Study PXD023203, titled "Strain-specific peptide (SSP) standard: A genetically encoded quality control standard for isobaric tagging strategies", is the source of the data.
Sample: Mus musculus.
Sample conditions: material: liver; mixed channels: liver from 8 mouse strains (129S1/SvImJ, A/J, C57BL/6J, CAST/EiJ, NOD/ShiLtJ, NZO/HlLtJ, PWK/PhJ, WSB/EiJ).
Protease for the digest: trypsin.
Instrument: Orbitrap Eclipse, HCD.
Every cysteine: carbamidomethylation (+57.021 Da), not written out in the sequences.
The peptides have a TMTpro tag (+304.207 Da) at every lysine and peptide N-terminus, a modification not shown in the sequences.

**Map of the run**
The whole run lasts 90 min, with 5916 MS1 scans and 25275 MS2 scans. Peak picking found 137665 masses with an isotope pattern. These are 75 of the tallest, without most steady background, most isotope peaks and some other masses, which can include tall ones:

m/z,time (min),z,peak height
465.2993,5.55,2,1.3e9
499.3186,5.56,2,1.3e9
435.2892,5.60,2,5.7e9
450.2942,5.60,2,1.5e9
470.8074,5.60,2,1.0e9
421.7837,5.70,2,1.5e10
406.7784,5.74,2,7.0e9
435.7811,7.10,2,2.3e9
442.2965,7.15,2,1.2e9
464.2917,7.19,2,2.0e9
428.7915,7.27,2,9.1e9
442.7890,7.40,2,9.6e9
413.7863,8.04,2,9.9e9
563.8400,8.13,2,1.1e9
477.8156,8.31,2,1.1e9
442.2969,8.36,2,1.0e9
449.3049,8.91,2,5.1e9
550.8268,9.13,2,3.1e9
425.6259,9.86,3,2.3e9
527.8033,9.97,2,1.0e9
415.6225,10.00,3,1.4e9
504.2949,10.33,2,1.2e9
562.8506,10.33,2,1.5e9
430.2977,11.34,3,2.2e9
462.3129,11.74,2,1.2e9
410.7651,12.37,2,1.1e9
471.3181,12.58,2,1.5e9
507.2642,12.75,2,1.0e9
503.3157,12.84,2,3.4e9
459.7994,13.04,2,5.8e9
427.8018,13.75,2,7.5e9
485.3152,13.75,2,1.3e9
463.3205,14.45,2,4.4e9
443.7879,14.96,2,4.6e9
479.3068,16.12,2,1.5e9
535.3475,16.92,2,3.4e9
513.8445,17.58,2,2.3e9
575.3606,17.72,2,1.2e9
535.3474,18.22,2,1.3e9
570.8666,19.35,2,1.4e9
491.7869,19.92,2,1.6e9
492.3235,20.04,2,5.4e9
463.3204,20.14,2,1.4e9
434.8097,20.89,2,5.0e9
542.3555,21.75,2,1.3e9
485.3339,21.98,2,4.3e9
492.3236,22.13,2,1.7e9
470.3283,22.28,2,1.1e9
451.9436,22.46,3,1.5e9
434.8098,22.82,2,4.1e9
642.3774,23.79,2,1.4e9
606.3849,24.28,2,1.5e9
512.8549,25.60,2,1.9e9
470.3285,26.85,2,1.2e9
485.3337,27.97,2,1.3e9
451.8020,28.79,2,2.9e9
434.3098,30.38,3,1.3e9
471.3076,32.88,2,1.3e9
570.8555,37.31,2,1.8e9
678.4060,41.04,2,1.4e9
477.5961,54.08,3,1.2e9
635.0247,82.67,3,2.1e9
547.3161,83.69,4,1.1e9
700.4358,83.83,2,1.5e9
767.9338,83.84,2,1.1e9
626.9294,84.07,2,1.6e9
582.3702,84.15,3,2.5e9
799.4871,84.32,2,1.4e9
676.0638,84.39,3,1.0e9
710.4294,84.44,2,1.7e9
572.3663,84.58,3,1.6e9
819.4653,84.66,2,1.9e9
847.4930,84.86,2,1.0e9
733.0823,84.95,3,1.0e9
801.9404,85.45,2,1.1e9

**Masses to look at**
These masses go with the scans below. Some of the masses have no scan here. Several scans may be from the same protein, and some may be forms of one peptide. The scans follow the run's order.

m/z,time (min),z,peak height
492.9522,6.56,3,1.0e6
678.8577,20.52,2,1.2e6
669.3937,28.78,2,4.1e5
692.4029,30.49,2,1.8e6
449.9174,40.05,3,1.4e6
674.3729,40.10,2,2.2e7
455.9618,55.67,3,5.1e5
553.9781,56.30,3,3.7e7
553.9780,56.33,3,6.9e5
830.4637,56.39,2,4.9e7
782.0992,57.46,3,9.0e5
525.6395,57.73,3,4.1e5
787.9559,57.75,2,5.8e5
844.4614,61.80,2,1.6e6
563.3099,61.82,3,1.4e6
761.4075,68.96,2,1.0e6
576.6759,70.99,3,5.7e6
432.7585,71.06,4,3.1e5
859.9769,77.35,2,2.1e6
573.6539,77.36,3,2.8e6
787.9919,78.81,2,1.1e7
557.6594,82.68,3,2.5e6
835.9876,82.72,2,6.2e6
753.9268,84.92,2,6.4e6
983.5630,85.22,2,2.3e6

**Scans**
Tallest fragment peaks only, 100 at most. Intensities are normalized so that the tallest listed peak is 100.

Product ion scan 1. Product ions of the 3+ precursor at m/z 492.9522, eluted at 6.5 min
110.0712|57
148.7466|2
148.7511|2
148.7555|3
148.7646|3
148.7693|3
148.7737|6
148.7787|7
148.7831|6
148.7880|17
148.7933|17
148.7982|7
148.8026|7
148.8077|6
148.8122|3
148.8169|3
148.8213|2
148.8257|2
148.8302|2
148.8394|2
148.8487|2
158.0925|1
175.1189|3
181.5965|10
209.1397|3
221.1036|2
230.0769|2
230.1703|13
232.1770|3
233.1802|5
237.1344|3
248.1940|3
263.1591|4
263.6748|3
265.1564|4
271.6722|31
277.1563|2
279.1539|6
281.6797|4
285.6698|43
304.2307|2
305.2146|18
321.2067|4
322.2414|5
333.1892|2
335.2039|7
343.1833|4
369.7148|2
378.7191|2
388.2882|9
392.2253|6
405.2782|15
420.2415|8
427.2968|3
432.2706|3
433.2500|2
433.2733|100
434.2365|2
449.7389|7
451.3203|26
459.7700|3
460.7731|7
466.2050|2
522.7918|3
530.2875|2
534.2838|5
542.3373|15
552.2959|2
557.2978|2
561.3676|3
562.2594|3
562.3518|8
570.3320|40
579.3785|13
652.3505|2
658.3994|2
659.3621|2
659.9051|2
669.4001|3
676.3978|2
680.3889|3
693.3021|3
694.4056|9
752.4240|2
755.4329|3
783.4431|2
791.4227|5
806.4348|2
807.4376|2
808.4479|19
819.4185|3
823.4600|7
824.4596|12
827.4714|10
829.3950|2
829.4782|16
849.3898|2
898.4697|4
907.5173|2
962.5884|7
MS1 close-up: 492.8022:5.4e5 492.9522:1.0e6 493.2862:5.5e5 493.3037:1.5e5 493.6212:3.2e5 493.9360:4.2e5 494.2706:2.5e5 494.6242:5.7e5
Suggested sequence: QHVNDQK (99%)
Ion assignments: 451.3203 y1 +K | 579.3785 y2 +Q | 694.4056 y3 +D | 808.4479 y4 +N | 907.5173 y5 +V | 522.7918 y6^2+ +H | 433.2733 b1 +Q | 570.3320 b2 +H | 285.6698 b2^2+ | 669.4001 b3 +V | 335.2039 b3^2+ | 783.4431 b4 +N | 392.2253 b4^2+ | 898.4697 b5 +D | 449.7389 b5^2+ | 561.3676 y2-H2O | 562.3518 y2-NH3 | 281.6797 y2-NH3^2+ | 676.3978 y3-H2O | 791.4227 y4-NH3 | 277.1563 b2-NH3^2+ | 405.2782 a1 | 542.3373 a2 | 209.1397 int. HV-CO | 230.0769 int. ND | 237.1344 int. HV | 466.2050 int. HVND | 110.0712 imm H | 305.2146 intact tag

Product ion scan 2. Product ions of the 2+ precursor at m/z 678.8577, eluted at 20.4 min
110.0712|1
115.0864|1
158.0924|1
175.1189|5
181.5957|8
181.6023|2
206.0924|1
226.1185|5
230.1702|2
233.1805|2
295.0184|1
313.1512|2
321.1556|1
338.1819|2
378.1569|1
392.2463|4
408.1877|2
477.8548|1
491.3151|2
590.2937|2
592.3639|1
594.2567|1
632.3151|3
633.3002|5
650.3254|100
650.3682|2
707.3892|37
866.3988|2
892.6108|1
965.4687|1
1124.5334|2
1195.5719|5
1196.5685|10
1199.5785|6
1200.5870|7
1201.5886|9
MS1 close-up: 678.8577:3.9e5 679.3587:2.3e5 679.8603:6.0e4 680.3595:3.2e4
Suggested sequence: SVTDPQSYR (99%)
Ion assignments: 175.1189 y1 +R | 338.1819 y2 +Y | 650.3254 y5 +PQS | 866.3988 y7 +TD | 965.4687 y8 +V | 392.2463 b1 +S | 491.3151 b2 +V | 592.3639 b3 +T | 707.3892 b4 +D | 158.0924 y1-NH3 | 321.1556 y2-NH3 | 408.1877 y3-NH3 | 632.3151 y5-H2O | 633.3002 y5-NH3 | 226.1185 int. PQ | 313.1512 int. PQS

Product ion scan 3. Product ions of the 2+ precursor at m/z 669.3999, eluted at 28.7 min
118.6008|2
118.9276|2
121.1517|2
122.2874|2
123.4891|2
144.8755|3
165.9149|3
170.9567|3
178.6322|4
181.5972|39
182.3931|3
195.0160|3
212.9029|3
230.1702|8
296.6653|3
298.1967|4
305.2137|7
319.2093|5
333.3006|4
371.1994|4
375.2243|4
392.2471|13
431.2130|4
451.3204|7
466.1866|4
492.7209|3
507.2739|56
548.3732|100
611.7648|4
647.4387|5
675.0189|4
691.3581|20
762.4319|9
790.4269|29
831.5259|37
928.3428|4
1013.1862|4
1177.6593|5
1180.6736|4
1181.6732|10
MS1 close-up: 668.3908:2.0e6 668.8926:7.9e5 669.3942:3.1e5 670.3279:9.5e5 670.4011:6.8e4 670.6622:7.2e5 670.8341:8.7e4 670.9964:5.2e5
Suggested sequence: SDPSVPK (80%)
Ion assignments: 451.3204 y1 +K | 548.3732 y2 +P | 647.4387 y3 +V | 831.5259 y5 +PS | 392.2471 b1 +S | 507.2739 b2 +D | 691.3581 b4 +PS | 790.4269 b5 +V | 762.4319 a5 | 305.2137 intact tag

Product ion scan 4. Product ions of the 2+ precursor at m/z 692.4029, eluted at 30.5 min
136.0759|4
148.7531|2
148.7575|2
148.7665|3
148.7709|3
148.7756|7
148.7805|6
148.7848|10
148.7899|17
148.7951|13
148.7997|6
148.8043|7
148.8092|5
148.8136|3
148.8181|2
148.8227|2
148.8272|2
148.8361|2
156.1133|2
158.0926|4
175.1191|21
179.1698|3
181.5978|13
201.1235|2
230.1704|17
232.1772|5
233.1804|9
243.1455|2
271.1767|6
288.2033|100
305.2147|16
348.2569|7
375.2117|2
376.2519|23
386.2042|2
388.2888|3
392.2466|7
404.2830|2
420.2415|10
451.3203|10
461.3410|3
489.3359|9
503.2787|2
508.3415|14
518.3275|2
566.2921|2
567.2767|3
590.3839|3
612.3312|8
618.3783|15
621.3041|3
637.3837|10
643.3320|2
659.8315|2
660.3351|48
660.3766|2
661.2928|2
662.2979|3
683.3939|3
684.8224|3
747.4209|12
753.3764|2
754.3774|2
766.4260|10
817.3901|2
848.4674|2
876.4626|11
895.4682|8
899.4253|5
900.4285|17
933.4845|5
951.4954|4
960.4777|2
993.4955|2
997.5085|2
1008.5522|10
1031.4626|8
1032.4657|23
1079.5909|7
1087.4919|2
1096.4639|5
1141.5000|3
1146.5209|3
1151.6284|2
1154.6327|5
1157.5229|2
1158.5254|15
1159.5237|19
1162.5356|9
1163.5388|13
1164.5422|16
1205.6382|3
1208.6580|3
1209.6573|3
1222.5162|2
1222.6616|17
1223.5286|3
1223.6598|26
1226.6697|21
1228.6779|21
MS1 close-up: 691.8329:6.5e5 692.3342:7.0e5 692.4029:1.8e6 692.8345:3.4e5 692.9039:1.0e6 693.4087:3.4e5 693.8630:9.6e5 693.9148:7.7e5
Suggested sequence: ALEEEGK (99%)
Ion assignments: 451.3203 y1 +K | 508.3415 y2 +G | 637.3837 y3 +E | 766.4260 y4 +E | 895.4682 y5 +E | 1008.5522 y6 +L | 376.2519 b1 +A | 489.3359 b2 +L | 618.3783 b3 +E | 747.4209 b4 +E | 876.4626 b5 +E | 933.4845 b6 +G | 348.2569 a1 | 461.3410 a2 | 590.3839 a3 | 848.4674 a5 | 683.3939 prec-H2O^2+ | 305.2147 intact tag

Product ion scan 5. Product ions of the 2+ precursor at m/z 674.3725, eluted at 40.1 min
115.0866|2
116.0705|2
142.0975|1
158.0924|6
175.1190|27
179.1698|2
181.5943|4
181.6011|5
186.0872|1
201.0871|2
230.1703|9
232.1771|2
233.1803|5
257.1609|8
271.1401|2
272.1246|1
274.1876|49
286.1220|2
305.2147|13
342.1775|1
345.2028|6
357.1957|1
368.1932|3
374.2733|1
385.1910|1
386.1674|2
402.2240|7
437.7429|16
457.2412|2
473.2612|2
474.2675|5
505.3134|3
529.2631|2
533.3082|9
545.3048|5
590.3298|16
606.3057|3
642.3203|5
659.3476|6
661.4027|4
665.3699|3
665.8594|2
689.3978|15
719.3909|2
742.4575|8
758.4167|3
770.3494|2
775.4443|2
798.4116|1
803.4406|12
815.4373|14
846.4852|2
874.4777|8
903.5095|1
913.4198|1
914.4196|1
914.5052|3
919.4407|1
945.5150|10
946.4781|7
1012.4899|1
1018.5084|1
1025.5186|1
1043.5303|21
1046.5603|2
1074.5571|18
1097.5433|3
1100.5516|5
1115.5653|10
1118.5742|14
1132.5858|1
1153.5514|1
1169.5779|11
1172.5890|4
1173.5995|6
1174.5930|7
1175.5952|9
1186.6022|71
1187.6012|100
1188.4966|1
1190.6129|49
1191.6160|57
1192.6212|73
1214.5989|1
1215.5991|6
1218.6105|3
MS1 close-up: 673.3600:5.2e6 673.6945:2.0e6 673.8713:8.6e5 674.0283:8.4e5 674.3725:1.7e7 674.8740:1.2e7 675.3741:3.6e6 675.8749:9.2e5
Suggested sequence: PMGVNAAEVR (99%)
Ion assignments: 175.1190 y1 +R | 274.1876 y2 +V | 474.2675 y4 +AE | 545.3048 y5 +A | 659.3476 y6 +N | 758.4167 y7 +V | 815.4373 y8 +G | 946.4781 y9 +M | 533.3082 b2 +PM | 590.3298 b3 +G | 689.3978 b4 +V | 803.4406 b5 +N | 874.4777 b6 +A | 945.5150 b7 +A | 1074.5571 b8 +E | 158.0924 y1-NH3 | 257.1609 y2-NH3 | 457.2412 y4-NH3 | 642.3203 y6-NH3 | 798.4116 y8-NH3 | 374.2733 a1 | 505.3134 a2 | 661.4027 a4 | 775.4443 a5 | 846.4852 a6 | 1046.5603 a8 | 665.3699 prec-H2O^2+ | 665.8594 prec-NH3^2+ | 271.1401 int. GVN | 272.1246 int. AAE | 342.1775 int. GVNA | 386.1674 int. NAAE | 305.2147 intact tag

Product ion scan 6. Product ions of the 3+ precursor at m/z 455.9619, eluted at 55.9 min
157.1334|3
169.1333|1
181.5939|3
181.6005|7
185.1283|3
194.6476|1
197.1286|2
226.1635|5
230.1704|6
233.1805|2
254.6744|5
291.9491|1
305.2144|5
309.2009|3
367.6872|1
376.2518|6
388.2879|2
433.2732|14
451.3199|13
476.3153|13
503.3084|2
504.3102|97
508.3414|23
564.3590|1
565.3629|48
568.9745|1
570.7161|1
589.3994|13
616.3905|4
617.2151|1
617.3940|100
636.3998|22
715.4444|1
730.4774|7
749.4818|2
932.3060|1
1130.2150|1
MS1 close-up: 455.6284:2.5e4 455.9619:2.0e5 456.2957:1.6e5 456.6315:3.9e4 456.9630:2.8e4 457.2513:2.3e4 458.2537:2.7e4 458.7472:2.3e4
Suggested sequence: QALLAGGK (99%)
Ion assignments: 451.3199 y1 +K | 226.1635 y1^2+ | 508.3414 y2 +G | 254.6744 y2^2+ | 565.3629 y3 +G | 636.3998 y4 +A | 749.4818 y5 +L | 433.2732 b1 +Q | 504.3102 b2 +A | 617.3940 b3 +L | 730.4774 b4 +L | 476.3153 a2 | 589.3994 a3 | 157.1334 int. AL-CO | 185.1283 int. AL | 305.2144 intact tag

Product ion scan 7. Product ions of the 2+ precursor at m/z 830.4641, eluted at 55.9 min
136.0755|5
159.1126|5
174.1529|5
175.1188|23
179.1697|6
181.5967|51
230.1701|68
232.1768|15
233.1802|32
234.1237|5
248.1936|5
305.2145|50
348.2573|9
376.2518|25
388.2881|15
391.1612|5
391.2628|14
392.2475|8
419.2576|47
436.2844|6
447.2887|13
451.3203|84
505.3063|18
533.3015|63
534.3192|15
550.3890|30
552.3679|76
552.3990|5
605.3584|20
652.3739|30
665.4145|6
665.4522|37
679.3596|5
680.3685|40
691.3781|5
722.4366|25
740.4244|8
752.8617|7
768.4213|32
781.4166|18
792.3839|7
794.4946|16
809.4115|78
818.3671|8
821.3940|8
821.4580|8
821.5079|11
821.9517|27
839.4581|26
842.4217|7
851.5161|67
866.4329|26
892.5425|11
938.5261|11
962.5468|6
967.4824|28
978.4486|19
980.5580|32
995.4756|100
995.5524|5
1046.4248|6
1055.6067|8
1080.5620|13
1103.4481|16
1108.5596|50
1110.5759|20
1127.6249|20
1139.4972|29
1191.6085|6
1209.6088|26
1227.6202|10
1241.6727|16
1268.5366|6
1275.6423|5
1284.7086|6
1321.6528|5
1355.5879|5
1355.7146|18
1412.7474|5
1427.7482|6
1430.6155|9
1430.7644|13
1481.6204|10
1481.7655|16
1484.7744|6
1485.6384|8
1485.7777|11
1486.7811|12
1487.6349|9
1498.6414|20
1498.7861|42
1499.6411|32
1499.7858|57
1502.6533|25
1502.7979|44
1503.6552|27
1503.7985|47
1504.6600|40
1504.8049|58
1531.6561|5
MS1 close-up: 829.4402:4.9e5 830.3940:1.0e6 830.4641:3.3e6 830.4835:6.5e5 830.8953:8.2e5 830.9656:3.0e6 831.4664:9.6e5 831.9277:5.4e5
Suggested sequence: NNFEGEITK (99%)
Ion assignments: 451.3203 y1 +K | 552.3679 y2 +T | 665.4522 y3 +I | 794.4946 y4 +E | 851.5161 y5 +G | 980.5580 y6 +E | 1127.6249 y7 +F | 1241.6727 y8 +N | 419.2576 b1 +N | 533.3015 b2 +N | 680.3685 b3 +F | 809.4115 b4 +E | 866.4329 b5 +G | 995.4756 b6 +E | 1108.5596 b7 +I | 1209.6088 b8 +T | 962.5468 y6-H2O | 792.3839 b4-NH3 | 978.4486 b6-NH3 | 391.2628 a1 | 505.3063 a2 | 652.3739 a3 | 781.4166 a4 | 967.4824 a6 | 1080.5620 a7 | 821.4580 prec-H2O^2+ | 821.9517 prec-NH3^2+ | 391.1612 int. NFE | 305.2145 intact tag

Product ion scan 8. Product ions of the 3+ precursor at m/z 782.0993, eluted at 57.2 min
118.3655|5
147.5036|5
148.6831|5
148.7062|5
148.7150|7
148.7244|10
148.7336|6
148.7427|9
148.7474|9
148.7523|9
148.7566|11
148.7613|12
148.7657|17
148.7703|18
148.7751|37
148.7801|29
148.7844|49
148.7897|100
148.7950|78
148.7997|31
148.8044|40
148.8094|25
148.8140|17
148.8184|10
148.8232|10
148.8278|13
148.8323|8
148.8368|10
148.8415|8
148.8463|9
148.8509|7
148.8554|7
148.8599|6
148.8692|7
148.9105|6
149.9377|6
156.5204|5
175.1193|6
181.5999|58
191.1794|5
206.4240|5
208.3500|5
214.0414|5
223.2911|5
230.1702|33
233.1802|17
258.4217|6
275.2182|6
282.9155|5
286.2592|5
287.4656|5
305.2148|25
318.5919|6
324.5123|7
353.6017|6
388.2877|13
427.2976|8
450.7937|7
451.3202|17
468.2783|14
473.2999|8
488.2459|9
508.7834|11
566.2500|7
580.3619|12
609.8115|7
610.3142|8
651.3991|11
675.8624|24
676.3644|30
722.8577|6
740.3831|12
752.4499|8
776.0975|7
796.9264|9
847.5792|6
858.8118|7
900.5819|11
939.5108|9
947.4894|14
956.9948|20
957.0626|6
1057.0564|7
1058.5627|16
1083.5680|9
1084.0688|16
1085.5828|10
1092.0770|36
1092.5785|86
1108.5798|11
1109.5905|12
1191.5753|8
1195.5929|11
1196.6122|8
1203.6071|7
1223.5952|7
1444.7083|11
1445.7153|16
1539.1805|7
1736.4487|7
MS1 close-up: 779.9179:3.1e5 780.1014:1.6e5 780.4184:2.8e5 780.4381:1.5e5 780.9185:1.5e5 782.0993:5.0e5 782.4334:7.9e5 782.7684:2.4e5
Suggested sequence: YKPESDELTAEK and a sodium ion in place of a proton (+21.982 Da), position not fixed by the fragments (90%)
Ion assignments: 451.3202 y1 +K | 580.3619 y2 +E | 651.3991 y3 +A | 752.4499 y4 +T | 1444.7083 y10 | 722.8577 y10^2+ | 468.2783 b1 +Y | 900.5819 b2 +K | 450.7937 b2^2+ | 675.8624 b6^2+ | 740.3831 b7^2+ +E | 796.9264 b8^2+ +L | 947.4894 b11^2+ +TAE | 1092.5785 y7-NH3 | 776.0975 prec-H2O^3+ | 305.2148 intact tag | 676.3644 b6^2+ isotope | 1445.7153 y10 isotope

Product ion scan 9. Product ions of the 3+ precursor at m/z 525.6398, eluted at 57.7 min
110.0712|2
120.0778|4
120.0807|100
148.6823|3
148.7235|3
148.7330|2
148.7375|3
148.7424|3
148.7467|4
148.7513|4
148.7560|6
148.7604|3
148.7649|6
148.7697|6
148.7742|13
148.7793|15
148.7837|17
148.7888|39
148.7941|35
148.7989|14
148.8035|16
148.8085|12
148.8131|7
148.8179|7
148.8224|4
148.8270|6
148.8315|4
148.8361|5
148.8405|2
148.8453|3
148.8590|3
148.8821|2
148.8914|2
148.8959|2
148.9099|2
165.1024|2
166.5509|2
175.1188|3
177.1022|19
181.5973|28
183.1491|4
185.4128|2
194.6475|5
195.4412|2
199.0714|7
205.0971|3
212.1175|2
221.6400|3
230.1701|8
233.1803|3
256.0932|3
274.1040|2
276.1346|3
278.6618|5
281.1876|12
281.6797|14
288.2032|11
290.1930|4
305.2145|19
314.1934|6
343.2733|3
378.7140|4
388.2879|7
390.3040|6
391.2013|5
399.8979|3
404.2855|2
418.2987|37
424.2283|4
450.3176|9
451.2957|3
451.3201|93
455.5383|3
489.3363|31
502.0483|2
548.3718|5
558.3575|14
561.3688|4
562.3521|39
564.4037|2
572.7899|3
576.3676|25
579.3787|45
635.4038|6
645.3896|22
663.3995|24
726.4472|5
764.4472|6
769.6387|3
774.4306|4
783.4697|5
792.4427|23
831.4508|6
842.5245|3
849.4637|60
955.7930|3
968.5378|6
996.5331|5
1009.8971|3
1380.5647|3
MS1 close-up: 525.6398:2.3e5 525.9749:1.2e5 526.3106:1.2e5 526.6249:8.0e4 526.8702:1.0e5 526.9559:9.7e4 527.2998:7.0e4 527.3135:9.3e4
Suggested sequence: LASSEGFQK (99%)
Ion assignments: 451.3201 y1 +K | 579.3787 y2 +Q | 290.1930 y2^2+ | 726.4472 y3 +F | 783.4697 y4 +G | 418.2987 b1 +L | 489.3363 b2 +A | 576.3676 b3 +S | 663.3995 b4 +S | 792.4427 b5 +E | 849.4637 b6 +G | 996.5331 b7 +F | 561.3688 y2-H2O | 562.3521 y2-NH3 | 281.6797 y2-NH3^2+ | 558.3575 b3-H2O | 645.3896 b4-H2O | 774.4306 b5-H2O | 831.4508 b6-H2O | 390.3040 a1 | 548.3718 a3 | 635.4038 a4 | 764.4472 a5 | 968.5378 a7 | 177.1022 int. GF-CO | 205.0971 int. GF | 256.0932 int. SEG-H2O | 274.1040 int. SEG | 276.1346 int. FQ | 120.0807 imm F | 305.2145 intact tag

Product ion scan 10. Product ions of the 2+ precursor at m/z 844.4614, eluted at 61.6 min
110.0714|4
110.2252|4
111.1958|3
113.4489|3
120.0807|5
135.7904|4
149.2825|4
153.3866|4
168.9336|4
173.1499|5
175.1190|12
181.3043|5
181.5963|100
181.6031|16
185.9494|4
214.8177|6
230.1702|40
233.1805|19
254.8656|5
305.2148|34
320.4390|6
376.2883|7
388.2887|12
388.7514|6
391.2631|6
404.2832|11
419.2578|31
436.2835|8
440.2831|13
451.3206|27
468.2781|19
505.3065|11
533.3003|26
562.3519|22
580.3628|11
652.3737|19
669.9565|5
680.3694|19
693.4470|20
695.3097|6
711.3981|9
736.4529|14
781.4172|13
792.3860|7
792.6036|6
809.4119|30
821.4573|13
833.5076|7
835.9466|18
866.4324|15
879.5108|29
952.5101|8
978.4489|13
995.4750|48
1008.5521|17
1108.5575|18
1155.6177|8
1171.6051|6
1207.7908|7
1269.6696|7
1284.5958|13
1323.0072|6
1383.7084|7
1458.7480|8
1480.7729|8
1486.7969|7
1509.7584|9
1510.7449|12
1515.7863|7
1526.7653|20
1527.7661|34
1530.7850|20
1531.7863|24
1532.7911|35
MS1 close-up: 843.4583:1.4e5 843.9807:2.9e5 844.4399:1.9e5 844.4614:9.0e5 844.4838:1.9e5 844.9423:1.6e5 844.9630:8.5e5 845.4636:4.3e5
Compared with scan 7, the neutral mass is about 27.99 Da heavier. The peaks in common include scan 7's b1, b2, b3, b4, b5, b6, b7 and y1. Shifted by that mass: that scan's y2 to 580.3628, y3 to 693.4470, y5 to 879.5108, y6 to 1008.5521, y7 to 1155.6177.
Suggested sequence: NNFEGEIT[Formyl]K (90%)
Ion assignments: 451.3206 y1 +K | 580.3628 y2 +T[Formyl] | 693.4470 y3 +I | 879.5108 y5 +GE | 1008.5521 y6 +E | 1155.6177 y7 +F | 1269.6696 y8 +N | 419.2578 b1 +N | 533.3003 b2 +N | 680.3694 b3 +F | 809.4119 b4 +E | 866.4324 b5 +G | 995.4750 b6 +E | 1108.5575 b7 +I | 562.3519 y2-H2O | 792.3860 b4-NH3 | 978.4489 b6-NH3 | 391.2631 a1 | 505.3065 a2 | 652.3737 a3 | 781.4172 a4 | 835.9466 prec-NH3^2+ | 120.0807 imm F | 305.2148 intact tag

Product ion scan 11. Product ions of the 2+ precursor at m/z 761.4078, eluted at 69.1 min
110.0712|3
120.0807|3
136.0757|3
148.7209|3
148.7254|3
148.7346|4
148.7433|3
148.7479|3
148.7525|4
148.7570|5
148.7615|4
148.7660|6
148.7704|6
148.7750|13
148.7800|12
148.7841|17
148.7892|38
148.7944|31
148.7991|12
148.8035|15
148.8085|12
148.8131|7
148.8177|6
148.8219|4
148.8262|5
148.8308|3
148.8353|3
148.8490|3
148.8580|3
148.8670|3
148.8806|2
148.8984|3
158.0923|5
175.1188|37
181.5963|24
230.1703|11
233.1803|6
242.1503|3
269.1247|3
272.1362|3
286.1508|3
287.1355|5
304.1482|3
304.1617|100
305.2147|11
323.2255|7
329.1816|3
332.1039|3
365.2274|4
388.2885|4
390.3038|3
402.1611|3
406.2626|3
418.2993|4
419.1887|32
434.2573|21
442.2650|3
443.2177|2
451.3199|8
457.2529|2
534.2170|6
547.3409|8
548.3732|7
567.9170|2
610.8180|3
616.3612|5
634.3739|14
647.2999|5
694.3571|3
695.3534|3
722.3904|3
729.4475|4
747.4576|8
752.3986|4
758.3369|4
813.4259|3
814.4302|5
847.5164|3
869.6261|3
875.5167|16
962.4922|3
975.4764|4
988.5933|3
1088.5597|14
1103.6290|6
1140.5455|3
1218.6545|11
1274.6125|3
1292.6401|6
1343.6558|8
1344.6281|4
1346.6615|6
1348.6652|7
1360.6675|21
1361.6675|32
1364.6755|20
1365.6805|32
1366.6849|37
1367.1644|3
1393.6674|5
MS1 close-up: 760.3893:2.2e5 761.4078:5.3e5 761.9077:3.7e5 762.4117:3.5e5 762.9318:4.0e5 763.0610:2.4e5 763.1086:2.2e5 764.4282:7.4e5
Suggested sequence: ELSIQIDDER (99%)
Ion assignments: 175.1188 y1 +R | 304.1617 y2 +E | 419.1887 y3 +D | 534.2170 y4 +D | 647.2999 y5 +I | 975.4764 y8 +SIQ | 1088.5597 y9 +L | 434.2573 b1 +E | 547.3409 b2 +L | 634.3739 b3 +S | 747.4576 b4 +I | 875.5167 b5 +Q | 988.5933 b6 +I | 1103.6290 b7 +D | 1218.6545 b8 +D | 158.0923 y1-NH3 | 286.1508 y2-H2O | 287.1355 y2-NH3 | 402.1611 y3-NH3 | 758.3369 y6-NH3 | 616.3612 b3-H2O | 729.4475 b4-H2O | 406.2626 a1 | 847.5164 a5 | 752.3986 prec-H2O^2+ | 329.1816 int. SIQ | 442.2650 int. LSIQ | 305.2147 intact tag

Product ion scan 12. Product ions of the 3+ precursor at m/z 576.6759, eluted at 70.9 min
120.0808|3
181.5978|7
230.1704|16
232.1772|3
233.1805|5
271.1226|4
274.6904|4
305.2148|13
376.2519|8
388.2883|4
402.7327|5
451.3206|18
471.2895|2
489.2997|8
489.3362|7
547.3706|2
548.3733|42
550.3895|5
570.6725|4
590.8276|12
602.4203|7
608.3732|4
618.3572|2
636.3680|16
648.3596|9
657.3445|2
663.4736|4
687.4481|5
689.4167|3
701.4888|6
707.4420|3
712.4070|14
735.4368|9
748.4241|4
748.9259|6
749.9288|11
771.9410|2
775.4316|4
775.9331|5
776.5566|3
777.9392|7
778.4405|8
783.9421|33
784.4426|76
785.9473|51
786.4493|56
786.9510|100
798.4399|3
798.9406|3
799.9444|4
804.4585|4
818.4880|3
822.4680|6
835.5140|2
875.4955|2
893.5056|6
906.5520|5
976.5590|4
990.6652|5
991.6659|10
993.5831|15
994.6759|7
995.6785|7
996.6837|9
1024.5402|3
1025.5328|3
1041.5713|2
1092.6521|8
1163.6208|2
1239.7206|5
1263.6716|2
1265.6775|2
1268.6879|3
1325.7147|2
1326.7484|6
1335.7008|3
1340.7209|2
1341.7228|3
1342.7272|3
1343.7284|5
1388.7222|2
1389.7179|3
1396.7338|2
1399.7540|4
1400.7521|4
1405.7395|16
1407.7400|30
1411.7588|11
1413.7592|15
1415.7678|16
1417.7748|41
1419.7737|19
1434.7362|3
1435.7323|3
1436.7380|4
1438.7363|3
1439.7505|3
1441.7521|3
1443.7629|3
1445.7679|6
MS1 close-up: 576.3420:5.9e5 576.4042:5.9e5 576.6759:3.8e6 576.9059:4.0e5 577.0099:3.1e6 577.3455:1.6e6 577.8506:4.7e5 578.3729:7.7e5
Suggested sequence: PSFVSAMRPK (99%)
Ion assignments: 451.3206 y1 +K | 548.3733 y2 +P | 274.6904 y2^2+ | 835.5140 y4 +MR | 906.5520 y5 +A | 993.5831 y6 +S | 1092.6521 y7 +V | 1239.7206 y8 +F | 1326.7484 y9 +S | 489.2997 b2 +PS | 636.3680 b3 +F | 735.4368 b4 +V | 822.4680 b5 +S | 893.5056 b6 +A | 1024.5402 b7 +M | 590.8276 b8^2+ +R | 687.4481 y3-NH3 | 818.4880 y4-NH3 | 976.5590 y6-NH3 | 471.2895 b2-H2O | 618.3572 b3-H2O | 804.4585 b5-H2O | 875.4955 b6-H2O | 1163.6208 b8-NH3 | 608.3732 a3 | 707.4420 a4 | 570.6725 prec-H2O^3+ | 120.0808 imm F | 305.2148 intact tag | 1025.5328 b7 isotope

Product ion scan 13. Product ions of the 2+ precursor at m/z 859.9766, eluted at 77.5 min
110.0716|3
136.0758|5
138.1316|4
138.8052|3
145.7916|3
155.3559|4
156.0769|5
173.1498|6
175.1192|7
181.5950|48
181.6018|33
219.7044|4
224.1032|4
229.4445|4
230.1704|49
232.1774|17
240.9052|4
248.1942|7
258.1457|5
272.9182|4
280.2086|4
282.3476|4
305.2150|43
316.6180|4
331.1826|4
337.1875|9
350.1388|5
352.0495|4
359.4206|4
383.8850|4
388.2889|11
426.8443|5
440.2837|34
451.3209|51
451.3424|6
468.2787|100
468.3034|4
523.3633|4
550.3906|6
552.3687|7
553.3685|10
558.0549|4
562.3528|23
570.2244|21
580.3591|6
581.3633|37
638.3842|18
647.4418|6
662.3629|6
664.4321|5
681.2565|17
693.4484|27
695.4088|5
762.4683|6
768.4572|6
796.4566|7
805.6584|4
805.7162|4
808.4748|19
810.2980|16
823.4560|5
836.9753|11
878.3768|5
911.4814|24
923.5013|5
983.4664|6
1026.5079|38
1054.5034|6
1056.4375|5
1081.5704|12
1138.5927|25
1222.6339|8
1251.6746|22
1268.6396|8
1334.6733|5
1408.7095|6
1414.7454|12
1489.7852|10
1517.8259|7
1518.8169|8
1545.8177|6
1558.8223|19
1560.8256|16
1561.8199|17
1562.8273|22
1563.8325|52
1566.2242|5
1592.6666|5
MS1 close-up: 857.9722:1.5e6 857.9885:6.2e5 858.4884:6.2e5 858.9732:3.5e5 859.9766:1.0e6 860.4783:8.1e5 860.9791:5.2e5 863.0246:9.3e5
Suggested sequence: YLGGTDDLT[Formyl]K (90%)
Ion assignments: 451.3209 y1 +K | 580.3591 y2 +T[Formyl] | 693.4484 y3 +L | 808.4748 y4 +D | 923.5013 y5 +D | 1081.5704 y7 +GT | 1138.5927 y8 +G | 1251.6746 y9 +L | 468.2787 b1 +Y | 581.3633 b2 +L | 638.3842 b3 +G | 695.4088 b4 +G | 796.4566 b5 +T | 911.4814 b6 +D | 1026.5079 b7 +D | 1268.6396 b9 +LT[Formyl] | 562.3528 y2-H2O | 440.2837 a1 | 553.3685 a2 | 768.4572 a5 | 136.0758 imm Y | 305.2150 intact tag

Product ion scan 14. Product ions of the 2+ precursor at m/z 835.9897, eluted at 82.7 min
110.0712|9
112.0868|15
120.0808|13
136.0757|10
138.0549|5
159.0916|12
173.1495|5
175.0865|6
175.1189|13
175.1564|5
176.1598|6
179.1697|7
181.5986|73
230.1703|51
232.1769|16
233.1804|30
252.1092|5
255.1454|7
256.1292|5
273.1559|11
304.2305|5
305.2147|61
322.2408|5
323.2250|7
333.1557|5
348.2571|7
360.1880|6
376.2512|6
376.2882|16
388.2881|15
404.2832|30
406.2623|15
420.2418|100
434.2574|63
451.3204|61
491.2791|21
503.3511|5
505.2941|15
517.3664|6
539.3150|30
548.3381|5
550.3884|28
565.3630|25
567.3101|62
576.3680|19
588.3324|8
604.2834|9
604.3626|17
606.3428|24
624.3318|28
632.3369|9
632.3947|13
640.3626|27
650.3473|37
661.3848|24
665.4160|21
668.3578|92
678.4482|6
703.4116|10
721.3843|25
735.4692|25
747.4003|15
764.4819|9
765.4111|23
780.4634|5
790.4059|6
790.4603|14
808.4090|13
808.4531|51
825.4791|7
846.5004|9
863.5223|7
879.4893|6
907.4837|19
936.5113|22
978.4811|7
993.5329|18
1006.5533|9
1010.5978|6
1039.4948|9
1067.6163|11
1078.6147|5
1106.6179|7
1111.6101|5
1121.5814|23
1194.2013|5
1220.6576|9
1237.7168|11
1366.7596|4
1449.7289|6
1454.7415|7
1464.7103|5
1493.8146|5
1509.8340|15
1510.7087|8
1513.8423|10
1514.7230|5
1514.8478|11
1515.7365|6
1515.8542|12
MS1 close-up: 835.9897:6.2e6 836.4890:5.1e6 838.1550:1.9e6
Suggested sequence: EGLGFQGLNK (99%)
Ion assignments: 451.3204 y1 +K | 565.3630 y2 +N | 678.4482 y3 +L | 735.4692 y4 +G | 863.5223 y5 +Q | 1010.5978 y6 +F | 1067.6163 y7 +G | 1237.7168 y9 +GL | 434.2574 b1 +E | 491.2791 b2 +G | 604.3626 b3 +L | 661.3848 b4 +G | 808.4531 b5 +F | 936.5113 b6 +Q | 993.5329 b7 +G | 1106.6179 b8 +L | 1220.6576 b9 +N | 548.3381 y2-NH3 | 846.5004 y5-NH3 | 406.2623 a1 | 576.3680 a3 | 780.4634 a5 | 1078.6147 a8 | 333.1557 int. GFQ | 120.0808 imm F | 305.2147 intact tag

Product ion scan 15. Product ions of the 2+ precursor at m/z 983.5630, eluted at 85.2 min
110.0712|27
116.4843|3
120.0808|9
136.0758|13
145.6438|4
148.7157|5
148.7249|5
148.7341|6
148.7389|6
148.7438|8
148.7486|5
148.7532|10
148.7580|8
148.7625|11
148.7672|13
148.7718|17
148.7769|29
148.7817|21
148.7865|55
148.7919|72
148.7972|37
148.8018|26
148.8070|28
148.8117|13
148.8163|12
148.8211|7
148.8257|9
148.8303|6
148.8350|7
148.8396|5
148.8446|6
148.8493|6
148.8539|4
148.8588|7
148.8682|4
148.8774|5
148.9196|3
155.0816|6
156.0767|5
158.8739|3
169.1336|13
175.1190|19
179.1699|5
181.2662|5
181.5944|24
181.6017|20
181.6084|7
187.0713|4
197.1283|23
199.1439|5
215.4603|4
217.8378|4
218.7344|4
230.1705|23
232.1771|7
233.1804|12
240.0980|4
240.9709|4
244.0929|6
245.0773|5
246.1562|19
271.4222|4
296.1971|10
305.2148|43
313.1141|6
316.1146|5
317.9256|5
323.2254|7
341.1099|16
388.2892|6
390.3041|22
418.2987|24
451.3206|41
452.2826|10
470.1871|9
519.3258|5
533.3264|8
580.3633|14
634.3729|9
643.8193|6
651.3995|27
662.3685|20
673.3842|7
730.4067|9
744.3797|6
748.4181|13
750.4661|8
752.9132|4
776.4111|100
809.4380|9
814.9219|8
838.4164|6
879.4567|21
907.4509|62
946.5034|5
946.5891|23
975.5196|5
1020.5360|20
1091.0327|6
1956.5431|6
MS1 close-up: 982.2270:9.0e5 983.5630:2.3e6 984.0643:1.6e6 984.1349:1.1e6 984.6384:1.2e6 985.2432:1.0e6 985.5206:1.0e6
Suggested sequence: IS[Formyl]ENMIPVVAEK (90%)
Ion assignments: 451.3206 y1 +K | 580.3633 y2 +E | 651.3995 y3 +A | 750.4661 y4 +V | 946.5891 y6 +PV | 418.2987 b1 +I | 533.3264 b2 +S[Formyl] | 662.3685 b3 +E | 776.4111 b4 +N | 907.4509 b5 +M | 1020.5360 b6 +I | 390.3041 a1 | 634.3729 a3 | 748.4181 a4 | 879.4567 a5 | 296.1971 int. PVV | 305.2148 intact tag

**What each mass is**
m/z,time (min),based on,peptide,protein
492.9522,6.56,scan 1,QHVNDQK,Cgn
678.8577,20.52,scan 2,SVTDPQSYR,Slc25a21
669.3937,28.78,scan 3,SDPSVPK (uncertain),"Alas1, if the peptide is right"
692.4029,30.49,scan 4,ALEEEGK,Cgn
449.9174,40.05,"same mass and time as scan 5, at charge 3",PMGVNAAEVR,Dhdh
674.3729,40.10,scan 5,PMGVNAAEVR,Dhdh
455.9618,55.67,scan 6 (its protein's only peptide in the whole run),QALLAGGK,G0s2 (rests on one peptide)
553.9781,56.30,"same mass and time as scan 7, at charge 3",NNFEGEITK,P4hb
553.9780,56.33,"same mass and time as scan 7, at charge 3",NNFEGEITK,P4hb
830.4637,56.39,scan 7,NNFEGEITK,P4hb
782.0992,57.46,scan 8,"YKPESDELTAEK plus a sodium ion in place of a proton (+21.982 Da), site not determined",P4hb
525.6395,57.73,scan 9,LASSEGFQK,Cgn
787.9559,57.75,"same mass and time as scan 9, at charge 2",LASSEGFQK,Cgn
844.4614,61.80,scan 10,NNFEGEIT[Formyl]K,P4hb
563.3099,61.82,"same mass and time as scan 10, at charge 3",NNFEGEIT[Formyl]K,P4hb
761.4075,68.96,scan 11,ELSIQIDDER,Cgn
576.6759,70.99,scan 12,PSFVSAMRPK,Ces1d
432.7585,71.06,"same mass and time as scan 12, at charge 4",PSFVSAMRPK,Ces1d
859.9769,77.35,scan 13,YLGGTDDLT[Formyl]K,Ces1d
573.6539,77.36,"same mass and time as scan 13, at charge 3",YLGGTDDLT[Formyl]K,Ces1d
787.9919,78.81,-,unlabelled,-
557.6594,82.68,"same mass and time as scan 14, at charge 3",EGLGFQGLNK,Slc25a21
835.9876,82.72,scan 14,EGLGFQGLNK,Slc25a21
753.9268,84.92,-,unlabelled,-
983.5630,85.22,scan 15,IS[Formyl]ENMIPVVAEK,Ces1d

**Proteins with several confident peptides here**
- Scans 1, 4, 9 and 11: 4 peptides of Cingulin (Cgn, P59242). These scans cover residues 810-816, 1022-1030 and 1072-1088 of its 1191 residues.
- Scans 2 and 14: 2 peptides of Mitochondrial 2-oxodicarboxylate carrier (Slc25a21, Q8BZ09). These scans cover residues 45-53 and 160-169 of its 298 residues.
- Scans 7, 8 and 10: 2 peptides of Protein disulfide-isomerase (P4hb, P09103). These scans cover residues 216-224 and 329-340 of its 509 residues.
- Scans 12, 13 and 15: 3 peptides of Carboxylesterase 1D (Ces1d, Q8VCT4). These scans cover residues 389-410 and 451-460 of its 565 residues.